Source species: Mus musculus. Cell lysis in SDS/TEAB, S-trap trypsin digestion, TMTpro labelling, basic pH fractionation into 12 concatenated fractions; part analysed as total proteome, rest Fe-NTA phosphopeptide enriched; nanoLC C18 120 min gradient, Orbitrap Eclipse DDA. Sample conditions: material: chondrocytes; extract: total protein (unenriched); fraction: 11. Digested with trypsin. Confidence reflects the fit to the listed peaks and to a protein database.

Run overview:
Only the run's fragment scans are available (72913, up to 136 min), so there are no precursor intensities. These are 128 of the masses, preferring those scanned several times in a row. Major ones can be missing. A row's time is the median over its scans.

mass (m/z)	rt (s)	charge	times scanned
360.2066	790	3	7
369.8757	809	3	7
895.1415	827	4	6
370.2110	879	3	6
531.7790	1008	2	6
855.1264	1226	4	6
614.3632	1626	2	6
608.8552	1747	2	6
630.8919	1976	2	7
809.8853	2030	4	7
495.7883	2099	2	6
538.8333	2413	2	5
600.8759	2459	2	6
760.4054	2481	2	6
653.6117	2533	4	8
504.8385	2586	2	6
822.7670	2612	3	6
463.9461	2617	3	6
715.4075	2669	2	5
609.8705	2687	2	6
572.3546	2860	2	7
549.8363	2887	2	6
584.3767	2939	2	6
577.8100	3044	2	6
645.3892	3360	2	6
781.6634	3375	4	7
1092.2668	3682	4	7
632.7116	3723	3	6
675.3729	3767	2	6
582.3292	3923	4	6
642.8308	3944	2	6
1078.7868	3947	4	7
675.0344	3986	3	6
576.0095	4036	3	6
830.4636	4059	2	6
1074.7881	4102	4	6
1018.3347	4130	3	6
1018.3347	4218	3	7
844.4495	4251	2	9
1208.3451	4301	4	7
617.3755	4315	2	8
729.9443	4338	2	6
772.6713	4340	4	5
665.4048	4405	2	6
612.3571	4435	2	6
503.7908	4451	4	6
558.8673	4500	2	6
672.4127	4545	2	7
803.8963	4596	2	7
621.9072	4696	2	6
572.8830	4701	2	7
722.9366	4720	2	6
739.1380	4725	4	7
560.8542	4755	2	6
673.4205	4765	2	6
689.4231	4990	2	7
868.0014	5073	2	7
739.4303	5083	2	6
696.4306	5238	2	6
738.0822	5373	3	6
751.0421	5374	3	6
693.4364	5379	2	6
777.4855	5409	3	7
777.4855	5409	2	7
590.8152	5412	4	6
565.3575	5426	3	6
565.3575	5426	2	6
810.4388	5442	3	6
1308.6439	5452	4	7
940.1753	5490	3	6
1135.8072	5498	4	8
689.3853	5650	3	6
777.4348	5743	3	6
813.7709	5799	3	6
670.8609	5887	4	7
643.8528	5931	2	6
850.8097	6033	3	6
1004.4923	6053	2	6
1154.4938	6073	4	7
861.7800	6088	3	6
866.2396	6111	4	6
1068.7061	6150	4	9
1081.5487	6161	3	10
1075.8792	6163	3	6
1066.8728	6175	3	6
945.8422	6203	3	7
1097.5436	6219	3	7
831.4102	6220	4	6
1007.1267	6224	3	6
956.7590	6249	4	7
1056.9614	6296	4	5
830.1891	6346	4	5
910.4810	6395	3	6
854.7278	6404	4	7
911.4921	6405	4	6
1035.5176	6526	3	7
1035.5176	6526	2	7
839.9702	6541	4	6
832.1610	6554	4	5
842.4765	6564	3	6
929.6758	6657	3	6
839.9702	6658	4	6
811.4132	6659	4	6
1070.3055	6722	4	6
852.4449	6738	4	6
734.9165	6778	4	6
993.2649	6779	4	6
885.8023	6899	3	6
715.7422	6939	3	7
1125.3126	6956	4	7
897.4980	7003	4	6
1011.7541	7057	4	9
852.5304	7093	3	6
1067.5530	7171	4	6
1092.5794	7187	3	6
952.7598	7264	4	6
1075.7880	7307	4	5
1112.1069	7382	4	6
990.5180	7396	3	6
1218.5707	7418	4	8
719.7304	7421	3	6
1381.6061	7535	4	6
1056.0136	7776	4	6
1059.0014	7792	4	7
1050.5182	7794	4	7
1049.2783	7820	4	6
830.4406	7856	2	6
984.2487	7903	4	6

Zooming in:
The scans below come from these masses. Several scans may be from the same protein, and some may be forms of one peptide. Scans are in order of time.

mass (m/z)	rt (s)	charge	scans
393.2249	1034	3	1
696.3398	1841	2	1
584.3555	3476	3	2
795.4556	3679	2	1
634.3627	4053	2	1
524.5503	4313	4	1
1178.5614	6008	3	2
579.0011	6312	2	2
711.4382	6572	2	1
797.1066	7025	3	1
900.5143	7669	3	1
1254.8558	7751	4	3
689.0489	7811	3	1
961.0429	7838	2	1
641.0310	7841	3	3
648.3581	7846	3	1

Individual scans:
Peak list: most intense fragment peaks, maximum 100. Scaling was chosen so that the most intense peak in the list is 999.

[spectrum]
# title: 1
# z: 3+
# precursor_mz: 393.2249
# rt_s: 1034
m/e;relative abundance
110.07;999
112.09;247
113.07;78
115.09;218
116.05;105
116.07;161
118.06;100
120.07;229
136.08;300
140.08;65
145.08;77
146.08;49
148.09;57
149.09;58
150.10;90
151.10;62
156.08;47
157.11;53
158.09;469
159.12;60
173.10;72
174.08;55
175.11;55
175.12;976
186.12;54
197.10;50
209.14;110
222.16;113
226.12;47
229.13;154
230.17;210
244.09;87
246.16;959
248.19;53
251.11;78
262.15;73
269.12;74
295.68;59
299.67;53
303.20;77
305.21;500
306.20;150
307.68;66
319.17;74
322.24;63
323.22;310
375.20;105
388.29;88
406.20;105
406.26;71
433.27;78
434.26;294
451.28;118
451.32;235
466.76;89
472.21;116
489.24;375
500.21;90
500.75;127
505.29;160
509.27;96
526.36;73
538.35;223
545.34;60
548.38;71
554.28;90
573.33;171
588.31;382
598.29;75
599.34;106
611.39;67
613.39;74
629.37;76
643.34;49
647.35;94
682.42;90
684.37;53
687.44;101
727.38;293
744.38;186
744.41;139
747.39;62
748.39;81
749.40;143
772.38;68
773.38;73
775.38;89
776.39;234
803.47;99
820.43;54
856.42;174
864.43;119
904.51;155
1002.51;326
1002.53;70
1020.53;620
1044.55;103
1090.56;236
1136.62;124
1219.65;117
Hits:
1. (+304.21)-ERVNEAR: very high, 99%
Source protein: ADP-ribosylation factor 2 (Arf2, Q8BSL7) (or a close relative)
Fragment annotation: R-NH3 immonium (112.09); y1-H2O+ (157.11); y1-NH3+ (158.09); y1+ (175.12); y2-NH3+ (229.13); y2+ (246.16); b2++ (295.68); tag ion (305.21); y3+ (375.20); a1+ (406.26); b1+ (434.26); b5++ (466.76); y4-NH3+ (472.21); y4+ (489.24); b2-NH3+ (573.33); y5+ (588.31); y6-NH3+ (727.38); y6+ (744.41); b4+ (803.47)

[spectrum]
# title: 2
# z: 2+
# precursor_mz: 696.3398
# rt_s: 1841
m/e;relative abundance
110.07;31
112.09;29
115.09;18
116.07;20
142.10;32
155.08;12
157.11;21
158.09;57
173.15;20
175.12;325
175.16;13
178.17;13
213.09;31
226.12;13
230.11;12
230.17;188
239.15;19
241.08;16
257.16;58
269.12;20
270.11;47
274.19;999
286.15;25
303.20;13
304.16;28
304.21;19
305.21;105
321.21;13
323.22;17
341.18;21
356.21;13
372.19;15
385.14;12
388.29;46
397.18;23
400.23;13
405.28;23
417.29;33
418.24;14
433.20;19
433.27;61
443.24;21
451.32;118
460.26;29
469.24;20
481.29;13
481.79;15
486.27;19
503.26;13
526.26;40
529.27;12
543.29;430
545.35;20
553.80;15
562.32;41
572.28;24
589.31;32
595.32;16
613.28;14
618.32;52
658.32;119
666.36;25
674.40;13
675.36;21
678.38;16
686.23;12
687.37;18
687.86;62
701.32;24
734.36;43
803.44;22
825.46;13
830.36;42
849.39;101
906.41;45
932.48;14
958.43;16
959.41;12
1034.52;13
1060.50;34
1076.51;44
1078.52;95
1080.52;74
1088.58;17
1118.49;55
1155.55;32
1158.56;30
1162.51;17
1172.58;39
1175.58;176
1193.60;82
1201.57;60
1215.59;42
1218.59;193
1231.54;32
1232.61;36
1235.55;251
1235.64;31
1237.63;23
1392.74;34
Hits:
1. (+304.21)-QEGDDGPDVR: very high, 99%
Source protein: CRK SH3-binding GNRP (Rapgef1, Q3UHC1)
Fragment annotation: R-NH3 immonium (112.09); int(GP) (155.08); y1-H2O+ (157.11); y1-NH3+ (158.09); y1+ (175.12); int(PD) (213.09); y2-NH3+ (257.16); int(DGP) (270.11); y2+ (274.19); tag ion (305.21); y3-NH3+ (372.19); int(DDGP) (385.14); a1+ (405.28); b1+ (433.27); y4-NH3+ (469.24); y4+ (486.27); y5-NH3+ (526.26); y5+ (543.29); b2+ (562.32); y6+ (658.32); b4+ (734.36); y8+ (830.36); b5+ (849.39); b6+ (906.41); y9+ (959.41); b8+ (1118.49)

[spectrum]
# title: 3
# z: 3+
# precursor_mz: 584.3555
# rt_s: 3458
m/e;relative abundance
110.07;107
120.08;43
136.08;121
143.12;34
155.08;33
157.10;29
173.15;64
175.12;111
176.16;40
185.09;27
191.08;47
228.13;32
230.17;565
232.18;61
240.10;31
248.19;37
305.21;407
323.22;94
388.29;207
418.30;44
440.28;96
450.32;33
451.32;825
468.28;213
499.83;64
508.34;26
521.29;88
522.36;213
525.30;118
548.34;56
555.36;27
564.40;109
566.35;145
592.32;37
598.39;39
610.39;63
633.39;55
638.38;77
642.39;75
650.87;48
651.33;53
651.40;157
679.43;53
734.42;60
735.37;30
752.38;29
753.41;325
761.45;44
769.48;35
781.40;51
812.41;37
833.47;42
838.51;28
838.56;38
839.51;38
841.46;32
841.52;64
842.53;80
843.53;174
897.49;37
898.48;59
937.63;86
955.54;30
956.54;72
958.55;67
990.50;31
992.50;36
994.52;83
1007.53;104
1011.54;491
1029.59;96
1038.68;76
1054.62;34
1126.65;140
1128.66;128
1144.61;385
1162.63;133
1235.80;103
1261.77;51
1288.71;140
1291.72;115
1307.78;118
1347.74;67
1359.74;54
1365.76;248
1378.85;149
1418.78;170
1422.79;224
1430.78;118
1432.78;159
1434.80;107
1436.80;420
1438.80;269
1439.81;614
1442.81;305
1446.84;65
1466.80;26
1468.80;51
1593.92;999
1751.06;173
Hits:
1. (+304.21)-YGIDK(+304.21)DK(+304.21): high, 85%
2. something else: very low, 15%
Source protein: Src substrate cortactin (Cttn, Q60598)
Fragment annotation: Y immonium (136.08); tag ion (305.21); a1+ (440.28); y1+ (451.32); b1+ (468.28); y3++ (499.83); b2+ (525.30); y2-H2O+ (548.34); y2+ (566.35); a3+ (610.39); y6-H2O++ (633.39); b3+ (638.38); y6++ (642.39); b6++ (650.87); b4+ (753.41); parent+ (1751.06)

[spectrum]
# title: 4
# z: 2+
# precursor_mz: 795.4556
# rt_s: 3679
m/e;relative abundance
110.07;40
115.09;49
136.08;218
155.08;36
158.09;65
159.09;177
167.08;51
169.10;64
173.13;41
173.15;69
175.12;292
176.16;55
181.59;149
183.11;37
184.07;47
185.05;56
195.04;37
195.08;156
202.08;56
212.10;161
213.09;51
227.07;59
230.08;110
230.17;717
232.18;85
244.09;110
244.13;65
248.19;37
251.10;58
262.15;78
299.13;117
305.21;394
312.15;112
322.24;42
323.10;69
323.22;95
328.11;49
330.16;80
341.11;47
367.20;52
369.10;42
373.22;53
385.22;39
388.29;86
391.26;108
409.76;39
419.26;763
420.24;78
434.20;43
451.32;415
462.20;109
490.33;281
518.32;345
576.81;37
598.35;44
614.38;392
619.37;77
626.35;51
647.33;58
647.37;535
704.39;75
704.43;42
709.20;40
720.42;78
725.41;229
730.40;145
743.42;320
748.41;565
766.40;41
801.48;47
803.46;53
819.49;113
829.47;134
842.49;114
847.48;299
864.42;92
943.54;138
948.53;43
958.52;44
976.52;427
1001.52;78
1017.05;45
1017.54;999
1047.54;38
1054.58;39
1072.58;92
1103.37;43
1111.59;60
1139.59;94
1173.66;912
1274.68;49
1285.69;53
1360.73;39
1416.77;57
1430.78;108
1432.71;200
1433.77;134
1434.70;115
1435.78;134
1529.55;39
Hits:
1. (+304.21)-NVETVEYK(+304.21): very high, 99%
Source protein: ADP-ribosylation factor 2 (Arf2, Q8BSL7) (or a close relative)
Fragment annotation: Y immonium (136.08); tag ion (305.21); int(VET-H2O) (312.15); int(VET) (330.16); a1+ (391.26); b1+ (419.26); y1+ (451.32); a2+ (490.33); b2+ (518.32); y2+ (614.38); a3+ (619.37); b3+ (647.37); a4+ (720.42); y3-H2O+ (725.41); b4-H2O+ (730.40); y3+ (743.42); b4+ (748.41); a5+ (819.49); b5-H2O+ (829.47); y4+ (842.49); b5+ (847.48); y5+ (943.54); a6+ (948.53); b6-H2O+ (958.52); b6+ (976.52); y6-H2O+ (1054.58); y6+ (1072.58); a7+ (1111.59); b7+ (1139.59)

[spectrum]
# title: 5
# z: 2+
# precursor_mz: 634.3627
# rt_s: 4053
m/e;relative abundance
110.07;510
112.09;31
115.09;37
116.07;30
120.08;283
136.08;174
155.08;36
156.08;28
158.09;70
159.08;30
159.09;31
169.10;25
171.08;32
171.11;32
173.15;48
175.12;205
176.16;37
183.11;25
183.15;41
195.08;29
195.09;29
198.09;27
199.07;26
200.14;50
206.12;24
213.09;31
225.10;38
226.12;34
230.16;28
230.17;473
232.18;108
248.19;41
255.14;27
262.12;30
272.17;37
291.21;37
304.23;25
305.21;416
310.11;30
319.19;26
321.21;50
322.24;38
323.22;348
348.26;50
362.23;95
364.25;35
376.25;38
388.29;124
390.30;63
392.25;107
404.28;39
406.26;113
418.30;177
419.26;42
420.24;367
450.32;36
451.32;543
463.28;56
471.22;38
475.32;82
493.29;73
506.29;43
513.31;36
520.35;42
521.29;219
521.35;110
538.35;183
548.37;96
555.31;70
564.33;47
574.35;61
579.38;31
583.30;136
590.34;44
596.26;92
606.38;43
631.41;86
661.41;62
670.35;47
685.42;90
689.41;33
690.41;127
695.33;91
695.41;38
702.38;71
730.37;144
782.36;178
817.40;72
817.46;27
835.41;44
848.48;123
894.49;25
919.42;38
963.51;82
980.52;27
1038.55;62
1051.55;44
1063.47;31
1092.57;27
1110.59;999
Hits: none found
Seems to contain ions of: (+304.21)-GLTGGFGSHSVC(+57.02)GGFR/3 at m/z 633.99, with y1+ (175.12); b2+ (475.32); y5+ (596.26); b5+ (690.41); y6+ (695.33); y7+ (782.36); b7+ (894.49); y8+ (919.42); y10+ (1063.47)

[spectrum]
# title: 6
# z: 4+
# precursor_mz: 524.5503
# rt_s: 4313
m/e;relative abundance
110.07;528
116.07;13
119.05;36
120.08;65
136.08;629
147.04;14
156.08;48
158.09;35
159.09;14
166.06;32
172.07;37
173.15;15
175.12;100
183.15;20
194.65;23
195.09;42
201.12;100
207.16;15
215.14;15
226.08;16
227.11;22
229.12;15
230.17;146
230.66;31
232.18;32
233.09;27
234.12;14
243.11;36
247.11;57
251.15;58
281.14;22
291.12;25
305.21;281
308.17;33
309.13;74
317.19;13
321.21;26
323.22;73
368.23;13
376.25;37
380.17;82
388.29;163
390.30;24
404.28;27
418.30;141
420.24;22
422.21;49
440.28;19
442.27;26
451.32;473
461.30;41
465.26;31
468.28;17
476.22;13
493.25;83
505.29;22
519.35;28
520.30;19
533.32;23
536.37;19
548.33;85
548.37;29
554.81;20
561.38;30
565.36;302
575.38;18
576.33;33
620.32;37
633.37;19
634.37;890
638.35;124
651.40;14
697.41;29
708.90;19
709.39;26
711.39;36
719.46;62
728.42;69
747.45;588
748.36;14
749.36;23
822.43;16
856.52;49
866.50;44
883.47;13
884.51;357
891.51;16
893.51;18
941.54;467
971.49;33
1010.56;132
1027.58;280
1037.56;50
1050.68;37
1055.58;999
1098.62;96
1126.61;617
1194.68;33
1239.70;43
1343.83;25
Hits:
1. (+304.21)-LTDIHGNALQYNK(+304.21): very high, 99%
Source protein: 3'(2'),5'-bisphosphate nucleotidase 1 (Bpnt1, Q9Z0S1)
Fragment annotation: H immonium (110.07); Y immonium (136.08); int(GN) (172.07); int(HG) (195.09); int(DI-CO) (201.12); int(DI) (229.12); int(GNA) (243.11); int(IH) (251.15); tag ion (305.21); int(IHG) (308.17); int(HGN) (309.13); int(HGNA) (380.17); a1+ (390.30); b1+ (418.30); int(IHGN) (422.21); y1+ (451.32); b2+ (519.35); y2-NH3+ (548.33); b8-H2O++ (554.81); y2+ (565.36); b3+ (634.37); y3-NH3+ (711.39); a4+ (719.46); y3+ (728.42); b4+ (747.45); a5+ (856.52); b5-H2O+ (866.50); b5+ (884.51); b6+ (941.54); a7+ (1027.58); b7-H2O+ (1037.56); b7+ (1055.58); a8+ (1098.62); b8+ (1126.61); b9+ (1239.70)

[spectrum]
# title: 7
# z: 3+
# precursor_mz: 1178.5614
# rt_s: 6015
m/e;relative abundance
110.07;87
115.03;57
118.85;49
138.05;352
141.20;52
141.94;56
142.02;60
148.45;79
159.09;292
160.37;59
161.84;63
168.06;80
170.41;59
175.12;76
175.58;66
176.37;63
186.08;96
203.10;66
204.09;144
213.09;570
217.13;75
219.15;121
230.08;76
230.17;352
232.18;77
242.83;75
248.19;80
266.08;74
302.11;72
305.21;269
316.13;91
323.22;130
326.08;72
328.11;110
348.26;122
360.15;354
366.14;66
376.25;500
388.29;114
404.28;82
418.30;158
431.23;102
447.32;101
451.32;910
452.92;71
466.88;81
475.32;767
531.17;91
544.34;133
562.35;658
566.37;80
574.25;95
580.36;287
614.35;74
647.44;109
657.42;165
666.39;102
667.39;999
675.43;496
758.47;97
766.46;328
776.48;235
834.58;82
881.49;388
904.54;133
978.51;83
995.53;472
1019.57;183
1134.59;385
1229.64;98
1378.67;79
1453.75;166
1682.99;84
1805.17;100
Hits:
1. (+304.21)-AVSITQDDGGADDWETDPDFVNDVSEK(+304.21): very high, 99%
Source protein: Src substrate cortactin (Cttn, Q60598)
Fragment annotation: W immonium (159.09); int(DP) (213.09); int(ND) (230.08); int(DW) (302.11); tag ion (305.21); int(WE) (316.13); int(DPD) (328.11); a1+ (348.26); int(PDF) (360.15); b1+ (376.25); a2+ (447.32); y1+ (451.32); b2+ (475.32); b3-H2O+ (544.34); b3+ (562.35); y2+ (580.36); a4+ (647.44); b4-H2O+ (657.42); y3+ (667.39); b4+ (675.43); b5-H2O+ (758.47); y4+ (766.46); b5+ (776.48); y5+ (881.49); b6+ (904.54); y6-NH3+ (978.51); y6+ (995.53); b7+ (1019.57); b8+ (1134.59); y10+ (1453.75)

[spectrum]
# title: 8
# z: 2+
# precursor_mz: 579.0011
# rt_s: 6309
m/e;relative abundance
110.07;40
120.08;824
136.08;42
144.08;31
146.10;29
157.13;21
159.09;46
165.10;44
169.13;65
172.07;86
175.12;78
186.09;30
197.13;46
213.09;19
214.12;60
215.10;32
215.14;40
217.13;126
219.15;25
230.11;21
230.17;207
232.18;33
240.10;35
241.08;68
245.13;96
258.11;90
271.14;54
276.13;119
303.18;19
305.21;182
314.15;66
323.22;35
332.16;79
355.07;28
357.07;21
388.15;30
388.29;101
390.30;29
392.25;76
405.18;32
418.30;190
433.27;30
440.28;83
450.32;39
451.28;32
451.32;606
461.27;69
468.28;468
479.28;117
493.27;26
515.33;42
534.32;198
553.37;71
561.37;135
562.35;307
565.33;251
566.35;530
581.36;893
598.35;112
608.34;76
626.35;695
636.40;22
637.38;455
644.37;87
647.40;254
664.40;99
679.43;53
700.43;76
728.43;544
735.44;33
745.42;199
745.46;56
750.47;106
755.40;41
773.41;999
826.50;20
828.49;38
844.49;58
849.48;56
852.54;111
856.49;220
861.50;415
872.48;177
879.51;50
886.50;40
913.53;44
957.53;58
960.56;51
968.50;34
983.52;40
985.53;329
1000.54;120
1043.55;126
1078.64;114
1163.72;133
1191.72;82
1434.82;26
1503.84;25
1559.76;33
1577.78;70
Hits: none found

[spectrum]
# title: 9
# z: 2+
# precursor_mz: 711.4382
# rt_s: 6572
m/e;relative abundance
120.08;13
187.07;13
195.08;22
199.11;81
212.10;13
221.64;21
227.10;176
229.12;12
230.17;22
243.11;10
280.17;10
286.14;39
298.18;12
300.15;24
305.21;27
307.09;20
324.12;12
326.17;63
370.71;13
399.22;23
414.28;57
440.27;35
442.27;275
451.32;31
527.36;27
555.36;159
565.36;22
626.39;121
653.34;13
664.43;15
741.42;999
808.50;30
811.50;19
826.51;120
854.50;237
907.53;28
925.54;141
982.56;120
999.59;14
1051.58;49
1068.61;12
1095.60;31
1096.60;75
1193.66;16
Hits:
1. DAVLLVFVNK(+304.21): high, 90%
Source protein: ADP-ribosylation factor 2 (Arf2, Q8BSL7)
Fragment annotation: F immonium (120.08); b2+ (187.07); b3+ (286.14); tag ion (305.21); b4+ (399.22); y1+ (451.32); y2+ (565.36); y3+ (664.43); y4+ (811.50)

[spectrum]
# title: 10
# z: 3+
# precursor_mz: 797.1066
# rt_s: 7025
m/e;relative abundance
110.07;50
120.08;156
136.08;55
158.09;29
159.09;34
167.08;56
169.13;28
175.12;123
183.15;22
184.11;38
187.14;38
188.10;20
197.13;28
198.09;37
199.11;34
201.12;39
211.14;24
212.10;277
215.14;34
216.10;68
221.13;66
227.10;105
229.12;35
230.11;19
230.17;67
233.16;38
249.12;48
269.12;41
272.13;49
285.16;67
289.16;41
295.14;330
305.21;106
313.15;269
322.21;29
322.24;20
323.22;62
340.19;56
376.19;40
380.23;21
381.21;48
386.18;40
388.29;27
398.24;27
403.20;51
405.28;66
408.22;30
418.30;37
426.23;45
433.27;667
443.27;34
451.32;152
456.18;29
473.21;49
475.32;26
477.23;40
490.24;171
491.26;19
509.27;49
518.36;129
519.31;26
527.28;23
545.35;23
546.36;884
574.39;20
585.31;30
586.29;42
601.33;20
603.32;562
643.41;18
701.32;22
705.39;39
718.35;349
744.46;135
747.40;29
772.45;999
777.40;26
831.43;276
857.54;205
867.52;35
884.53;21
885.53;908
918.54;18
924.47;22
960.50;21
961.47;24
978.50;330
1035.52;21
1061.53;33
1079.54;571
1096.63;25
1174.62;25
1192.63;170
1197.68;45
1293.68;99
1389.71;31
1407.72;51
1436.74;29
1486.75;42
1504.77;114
Hits:
1. (+304.21)-QLPELPNTLTFIDISNNR: very high, 99%
Source protein: Epiphycan (Epyc, P70186)
Fragment annotation: F immonium (120.08); y1-NH3+ (158.09); y1+ (175.12); int(LP-CO) (183.15); int(PN-CO) (184.11); int(TL-CO) (187.14); int(NT-CO) (188.10); int(TL-H2O) (197.13); int(NT-H2O) (198.09); int(PE-CO) (199.11); int(IS) (201.12); int(LP) (211.14); int(PN) (212.10); int(TL) (215.14); int(NT) (216.10); int(TF-CO) (221.13); int(PE) (227.10); int(ID) (229.12); int(TF) (249.12); y2-NH3+ (272.13); y2+ (289.16); int(PNT-H2O) (295.14); tag ion (305.21); int(PNT) (313.15); int(LPE) (340.19); int(FID) (376.19); y3-NH3+ (386.18); y3+ (403.20); a1+ (405.28); int(LPNT) (426.23); b1+ (433.27); y4-NH3+ (473.21); int(TFID) (477.23); y4+ (490.24); a2+ (518.36); int(PNTLT) (527.28); b2+ (546.36); y5-H2O+ (585.31); y5-NH3+ (586.29); y5+ (603.32); b3+ (643.41); y6-NH3+ (701.32); y6+ (718.35); a4+ (744.46); b4+ (772.45); y7+ (831.43); a5+ (857.54); b5-H2O+ (867.52); b5+ (885.53); y8-NH3+ (961.47); y8+ (978.50); y9-H2O+ (1061.53); y9+ (1079.54); b7+ (1096.63); y10-H2O+ (1174.62); y10+ (1192.63); b8+ (1197.68); y11+ (1293.68); y12-H2O+ (1389.71); y12+ (1407.72); y13-H2O+ (1486.75); y13+ (1504.77)

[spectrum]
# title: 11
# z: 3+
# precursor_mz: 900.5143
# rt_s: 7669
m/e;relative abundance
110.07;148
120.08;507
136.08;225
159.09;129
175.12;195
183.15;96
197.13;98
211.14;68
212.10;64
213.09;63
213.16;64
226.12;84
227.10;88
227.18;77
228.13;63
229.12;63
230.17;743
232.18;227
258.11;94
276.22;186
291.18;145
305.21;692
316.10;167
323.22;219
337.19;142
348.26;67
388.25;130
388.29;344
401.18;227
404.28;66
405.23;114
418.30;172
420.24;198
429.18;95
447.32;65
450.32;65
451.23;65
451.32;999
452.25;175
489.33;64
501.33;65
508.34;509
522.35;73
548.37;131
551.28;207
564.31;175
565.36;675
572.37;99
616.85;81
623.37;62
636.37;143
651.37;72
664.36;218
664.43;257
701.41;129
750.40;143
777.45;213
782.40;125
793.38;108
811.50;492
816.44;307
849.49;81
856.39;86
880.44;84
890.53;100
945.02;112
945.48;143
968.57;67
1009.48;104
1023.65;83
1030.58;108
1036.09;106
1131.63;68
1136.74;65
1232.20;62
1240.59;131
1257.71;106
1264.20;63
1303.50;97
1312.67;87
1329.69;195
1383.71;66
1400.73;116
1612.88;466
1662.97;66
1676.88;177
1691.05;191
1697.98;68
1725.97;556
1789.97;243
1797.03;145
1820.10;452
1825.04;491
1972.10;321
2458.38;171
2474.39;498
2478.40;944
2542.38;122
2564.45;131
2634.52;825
Relative to scan 9, this peptide measures about 1277.66 Da heavier. Recurring here: scan 9's y1+, y2+, y3+ and y4+. Shifted by that mass: scan 9's b4+ to 1676.88 (b12+ here).
Hits:
1. (+304.21)-M(+15.99)LAEDELRDAVLLVFVNK(+304.21): very high, 99%
Source protein: ADP-ribosylation factor 2 (Arf2, Q8BSL7)
Fragment annotation: F immonium (120.08); tag ion (305.21); y1+ (451.32); b1+ (452.25); b2-CH4SO+ (501.33); y2+ (565.36); b3-CH4SO+ (572.37); b3+ (636.37); y3+ (664.43); b4-CH4SO+ (701.41); b11++ (782.40); y4+ (811.50); b5-CH4SO+ (816.44); b5+ (880.44); b14++ (945.02); b6-CH4SO+ (945.48); b6+ (1009.48); y6+ (1023.65); y7+ (1136.74); b9-CH4SO+ (1329.69); b10-CH4SO+ (1400.73); b12-CH4SO+ (1612.88); b12+ (1676.88); y12+ (1691.05); b13-CH4SO+ (1725.97); b13+ (1789.97); y13+ (1820.10); b14-CH4SO+ (1825.04); b15-CH4SO+ (1972.10)

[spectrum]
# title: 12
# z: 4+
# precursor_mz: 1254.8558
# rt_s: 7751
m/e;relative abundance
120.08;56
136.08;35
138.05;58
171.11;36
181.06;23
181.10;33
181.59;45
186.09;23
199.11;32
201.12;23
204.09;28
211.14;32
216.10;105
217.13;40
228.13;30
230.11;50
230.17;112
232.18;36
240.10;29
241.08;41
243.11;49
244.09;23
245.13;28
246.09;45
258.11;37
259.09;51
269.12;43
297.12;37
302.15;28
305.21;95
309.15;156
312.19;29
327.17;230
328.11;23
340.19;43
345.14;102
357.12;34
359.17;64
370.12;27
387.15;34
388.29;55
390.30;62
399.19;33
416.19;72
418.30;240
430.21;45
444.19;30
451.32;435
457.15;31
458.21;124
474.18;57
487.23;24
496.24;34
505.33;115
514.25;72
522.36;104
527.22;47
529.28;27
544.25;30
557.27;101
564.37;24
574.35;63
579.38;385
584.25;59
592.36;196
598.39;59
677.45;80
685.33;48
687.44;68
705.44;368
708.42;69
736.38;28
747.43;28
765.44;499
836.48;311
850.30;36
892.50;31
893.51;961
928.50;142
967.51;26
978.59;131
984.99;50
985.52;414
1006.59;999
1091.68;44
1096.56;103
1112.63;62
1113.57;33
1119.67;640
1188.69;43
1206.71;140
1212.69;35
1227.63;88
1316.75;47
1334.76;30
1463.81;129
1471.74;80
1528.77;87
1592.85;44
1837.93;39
Hits: unknown

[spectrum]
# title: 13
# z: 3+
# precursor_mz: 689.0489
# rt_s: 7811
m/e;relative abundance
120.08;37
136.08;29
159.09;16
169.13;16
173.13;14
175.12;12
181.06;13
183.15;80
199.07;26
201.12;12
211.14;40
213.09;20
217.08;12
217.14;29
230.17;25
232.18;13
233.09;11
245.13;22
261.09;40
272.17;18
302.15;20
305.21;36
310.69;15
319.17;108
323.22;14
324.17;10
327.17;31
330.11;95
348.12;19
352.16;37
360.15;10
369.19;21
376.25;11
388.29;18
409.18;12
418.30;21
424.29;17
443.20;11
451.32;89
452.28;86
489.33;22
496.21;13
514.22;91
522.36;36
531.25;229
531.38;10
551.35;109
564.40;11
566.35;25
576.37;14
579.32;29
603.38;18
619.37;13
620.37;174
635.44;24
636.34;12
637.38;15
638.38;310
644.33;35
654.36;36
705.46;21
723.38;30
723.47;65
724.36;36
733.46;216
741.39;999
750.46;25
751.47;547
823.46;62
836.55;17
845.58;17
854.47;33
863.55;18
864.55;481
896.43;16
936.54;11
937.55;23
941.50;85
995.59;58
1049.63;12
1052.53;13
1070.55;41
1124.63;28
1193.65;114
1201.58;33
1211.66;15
Hits:
1. (+304.21)-FVSILMESIPLPDRGS: very high, 99%
Source protein: Purine nucleoside phosphorylase (Pnp, P23492)
Fragment annotation: F immonium (120.08); int(SI-CO) (173.13); int(IP-CO) (183.15); int(ES-H2O) (199.07); int(SI) (201.12); int(IP) (211.14); int(PD) (213.09); int(ES) (217.08); int(LM-CO) (217.14); int(ME-CO) (233.09); int(LM) (245.13); int(ME) (261.09); y3-NH3+ (302.15); tag ion (305.21); y3+ (319.17); int(MES-H2O) (330.11); int(MES) (348.12); int(PDR) (369.19); a1+ (424.29); b1+ (452.28); y5-NH3+ (514.22); y5+ (531.25); b2+ (551.35); int(PLPDR) (579.32); b3-H2O+ (620.37); int(PLPDRG) (636.34); b3+ (638.38); y6+ (644.33); y7-H2O+ (723.38); a4+ (723.47); y7-NH3+ (724.36); b4-H2O+ (733.46); y7+ (741.39); b4+ (751.47); a5+ (836.55); y8+ (854.47); b5+ (864.55); y9+ (941.50); b6+ (995.59); y10-H2O+ (1052.53); y10+ (1070.55); b7+ (1124.63); b8-H2O+ (1193.65); y11+ (1201.58); b8+ (1211.66)

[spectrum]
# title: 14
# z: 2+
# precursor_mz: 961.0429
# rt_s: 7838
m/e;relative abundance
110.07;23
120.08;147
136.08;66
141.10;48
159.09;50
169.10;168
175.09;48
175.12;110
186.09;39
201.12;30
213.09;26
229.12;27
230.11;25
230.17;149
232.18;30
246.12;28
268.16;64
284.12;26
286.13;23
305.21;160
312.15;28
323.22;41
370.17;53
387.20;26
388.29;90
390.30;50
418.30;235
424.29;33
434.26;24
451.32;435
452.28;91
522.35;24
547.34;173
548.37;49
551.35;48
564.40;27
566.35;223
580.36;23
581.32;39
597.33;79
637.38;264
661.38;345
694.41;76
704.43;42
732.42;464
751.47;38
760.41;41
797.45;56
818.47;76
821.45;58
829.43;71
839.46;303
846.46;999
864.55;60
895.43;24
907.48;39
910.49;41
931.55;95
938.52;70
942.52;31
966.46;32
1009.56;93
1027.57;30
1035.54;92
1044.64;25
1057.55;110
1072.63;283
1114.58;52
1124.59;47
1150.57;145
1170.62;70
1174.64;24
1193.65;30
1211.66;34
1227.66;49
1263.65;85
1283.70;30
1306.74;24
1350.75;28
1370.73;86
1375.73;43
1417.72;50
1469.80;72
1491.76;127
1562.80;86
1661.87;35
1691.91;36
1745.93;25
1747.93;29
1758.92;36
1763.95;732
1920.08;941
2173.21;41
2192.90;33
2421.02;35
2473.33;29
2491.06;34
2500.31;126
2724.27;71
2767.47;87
Compared with scan 13, the neutral mass is about 144.05 Da lighter. The peaks in common include that scan's b1+, b2+, b4+, b5+ and b8+. Shifted by that mass: scan 13's y3+ to 175.12 (y1+ here), y5+ to 387.20 (y3+ here), y7+ to 597.33 (y5+ here), y9+ to 797.45 (y7+ here).
Hits:
1. (+304.21)-FVSILMESIPLPDR: high, 90%
Source protein: Purine nucleoside phosphorylase (Pnp, P23492)
Fragment annotation: F immonium (120.08); y1+ (175.12); tag ion (305.21); y3-NH3+ (370.17); y3+ (387.20); a1+ (424.29); b1+ (452.28); b2+ (551.35); y5+ (597.33); b4+ (751.47); y7+ (797.45); b5+ (864.55); y10+ (1170.62); b8-H2O+ (1193.65); b8+ (1211.66); y11+ (1283.70); b9-H2O+ (1306.74); y12+ (1370.73); y13+ (1469.80)

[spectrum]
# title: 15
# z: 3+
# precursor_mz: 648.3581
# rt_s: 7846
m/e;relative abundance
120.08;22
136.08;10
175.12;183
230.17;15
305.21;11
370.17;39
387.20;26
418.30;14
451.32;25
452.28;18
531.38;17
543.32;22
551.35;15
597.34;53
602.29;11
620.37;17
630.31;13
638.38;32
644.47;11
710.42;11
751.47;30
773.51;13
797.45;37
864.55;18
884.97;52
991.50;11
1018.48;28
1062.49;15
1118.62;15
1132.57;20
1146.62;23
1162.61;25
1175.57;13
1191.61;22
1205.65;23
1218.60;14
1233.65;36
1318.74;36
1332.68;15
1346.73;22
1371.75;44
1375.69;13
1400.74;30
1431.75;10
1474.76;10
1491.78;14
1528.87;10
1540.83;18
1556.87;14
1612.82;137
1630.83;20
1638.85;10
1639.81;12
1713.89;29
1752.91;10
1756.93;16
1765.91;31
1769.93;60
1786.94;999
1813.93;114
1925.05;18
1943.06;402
Against scan 14, this peptide measures about 21.98 Da heavier. The peaks in common include that scan's b1+, b2+, b4+, b5+, y1+, y3+, y5+ and y7+. Shifted by that mass: that scan's b8+ to 1233.65, y13+ to 1491.78.
Hits:
1. (+304.21)-FVSILMESIPLPDR plus a sodium ion in place of a proton (+21.982 Da), site not determined: high, 90%
Source protein: Purine nucleoside phosphorylase (Pnp, P23492)
Fragment annotation: F immonium (120.08); y1+ (175.12); tag ion (305.21); y3-NH3+ (370.17); y3+ (387.20); b1+ (452.28); b2+ (551.35); y5+ (597.34); b3-H2O+ (620.37); b3+ (638.38); y6+ (710.42); b4+ (751.47); y7+ (797.45); b5+ (864.55); y9-NH3+ (1062.49); a7+ (1118.62); b7+ (1146.62); y10-NH3+ (1175.57); a8+ (1205.65); b8+ (1233.65); a9+ (1318.74); b9+ (1346.73); y12-NH3+ (1375.69); y13-NH3+ (1474.76); y13+ (1491.78); a11+ (1528.87); b11+ (1556.87); parent+ (1943.06)

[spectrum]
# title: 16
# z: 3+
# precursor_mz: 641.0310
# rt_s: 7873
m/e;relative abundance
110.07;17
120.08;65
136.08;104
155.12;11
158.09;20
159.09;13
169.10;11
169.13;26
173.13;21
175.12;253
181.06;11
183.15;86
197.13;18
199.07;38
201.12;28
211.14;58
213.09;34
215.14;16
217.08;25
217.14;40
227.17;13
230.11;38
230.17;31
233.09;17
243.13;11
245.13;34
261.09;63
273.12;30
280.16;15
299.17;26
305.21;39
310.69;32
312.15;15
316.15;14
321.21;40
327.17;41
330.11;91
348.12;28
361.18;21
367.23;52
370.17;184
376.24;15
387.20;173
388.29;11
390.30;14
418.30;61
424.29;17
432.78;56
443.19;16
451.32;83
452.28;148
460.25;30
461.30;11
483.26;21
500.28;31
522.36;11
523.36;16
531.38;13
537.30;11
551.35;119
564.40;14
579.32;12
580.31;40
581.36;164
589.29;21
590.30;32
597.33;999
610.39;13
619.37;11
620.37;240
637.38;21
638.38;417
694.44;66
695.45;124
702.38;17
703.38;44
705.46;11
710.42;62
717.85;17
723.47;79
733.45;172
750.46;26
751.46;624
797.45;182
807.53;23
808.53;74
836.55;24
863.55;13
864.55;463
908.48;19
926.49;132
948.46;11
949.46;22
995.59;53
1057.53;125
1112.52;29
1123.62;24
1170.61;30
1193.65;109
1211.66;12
The same neutral mass as scan 14, at another charge. Recurring here: that scan's b4+, b5+, b8+, y1+, y3+, y5+, y7+ and y10+.
Hits:
1. (+304.21)-FVSILMESIPLPDR: very high, 99%
Source protein: Purine nucleoside phosphorylase (Pnp, P23492)
Fragment annotation: F immonium (120.08); y1-NH3+ (158.09); int(SI-CO) (173.13); y1+ (175.12); int(IP-CO) (183.15); int(ES-H2O) (199.07); int(SI) (201.12); int(IP) (211.14); int(PD) (213.09); int(ES) (217.08); int(LM-CO) (217.14); int(IL) (227.17); int(ME-CO) (233.09); int(LM) (245.13); int(ME) (261.09); y2-NH3+ (273.12); y5++ (299.17); tag ion (305.21); int(MES-H2O) (330.11); int(MES) (348.12); y3-NH3+ (370.17); y3+ (387.20); a1+ (424.29); b1+ (452.28); y4-NH3+ (483.26); y4+ (500.28); a2+ (523.36); b2+ (551.35); y5-H2O+ (579.32); y5-NH3+ (580.31); y5+ (597.33); a3+ (610.39); b3-H2O+ (620.37); b3+ (638.38); y6+ (710.42); a4+ (723.47); b4-H2O+ (733.45); b4+ (751.46); y7+ (797.45); a5+ (836.55); b5+ (864.55); y8-H2O+ (908.48); y8+ (926.49); b6+ (995.59); y9+ (1057.53); y10+ (1170.61); b8-H2O+ (1193.65); b8+ (1211.66)
Probable co-eluting peptide: (+304.21)-LYIIYNMLEVADR/3 at m/z 639.69, with y3+ (361.18); y4+ (460.25); b2+ (581.36); y5+ (589.29); b3+ (694.44); y6+ (702.38); b4+ (807.53)

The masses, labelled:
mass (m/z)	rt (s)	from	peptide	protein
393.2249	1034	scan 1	(+304.21)-ERVNEAR	Arf2 (or a close relative)
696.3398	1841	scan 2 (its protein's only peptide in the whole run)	(+304.21)-QEGDDGPDVR	Rapgef1 (rests on one peptide)
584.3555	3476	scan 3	(+304.21)-YGIDK(+304.21)DK(+304.21)	Cttn
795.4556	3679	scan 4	(+304.21)-NVETVEYK(+304.21)	Arf2 (or a close relative)
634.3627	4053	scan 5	unlabelled	-
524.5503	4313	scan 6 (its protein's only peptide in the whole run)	(+304.21)-LTDIHGNALQYNK(+304.21)	Bpnt1 (rests on one peptide)
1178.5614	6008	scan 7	(+304.21)-AVSITQDDGGADDWETDPDFVNDVSEK(+304.21)	Cttn
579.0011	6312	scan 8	unlabelled	-
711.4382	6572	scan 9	DAVLLVFVNK(+304.21)	Arf2
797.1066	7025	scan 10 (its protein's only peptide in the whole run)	(+304.21)-QLPELPNTLTFIDISNNR	Epyc (rests on one peptide)
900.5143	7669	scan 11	(+304.21)-M(+15.99)LAEDELRDAVLLVFVNK(+304.21)	Arf2
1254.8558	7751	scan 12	unlabelled	-
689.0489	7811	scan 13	(+304.21)-FVSILMESIPLPDRGS	Pnp
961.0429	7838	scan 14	(+304.21)-FVSILMESIPLPDR	Pnp
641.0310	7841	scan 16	(+304.21)-FVSILMESIPLPDR	Pnp
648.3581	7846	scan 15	(+304.21)-FVSILMESIPLPDR and a sodium ion in place of a proton (+21.982 Da), position not fixed by the fragments	Pnp

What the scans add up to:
- Scans 1, 4, 9 and 11: 4 peptides of ADP-ribosylation factor 2 (Arf2, Q8BSL7). These scans cover residues 52-59, 98-104 and 110-127 of its 181 residues. 2 of the peptides could also come from a close relative.
- Scans 3 and 7: 2 peptides of Src substrate cortactin (Cttn, Q60598). These scans cover residues 9-35 and 199-205 of its 546 residues.
- Scans 13, 14, 15 and 16: 2 peptides of Purine nucleoside phosphorylase (Pnp, P23492). These scans cover residues 274-289 of its 289 residues.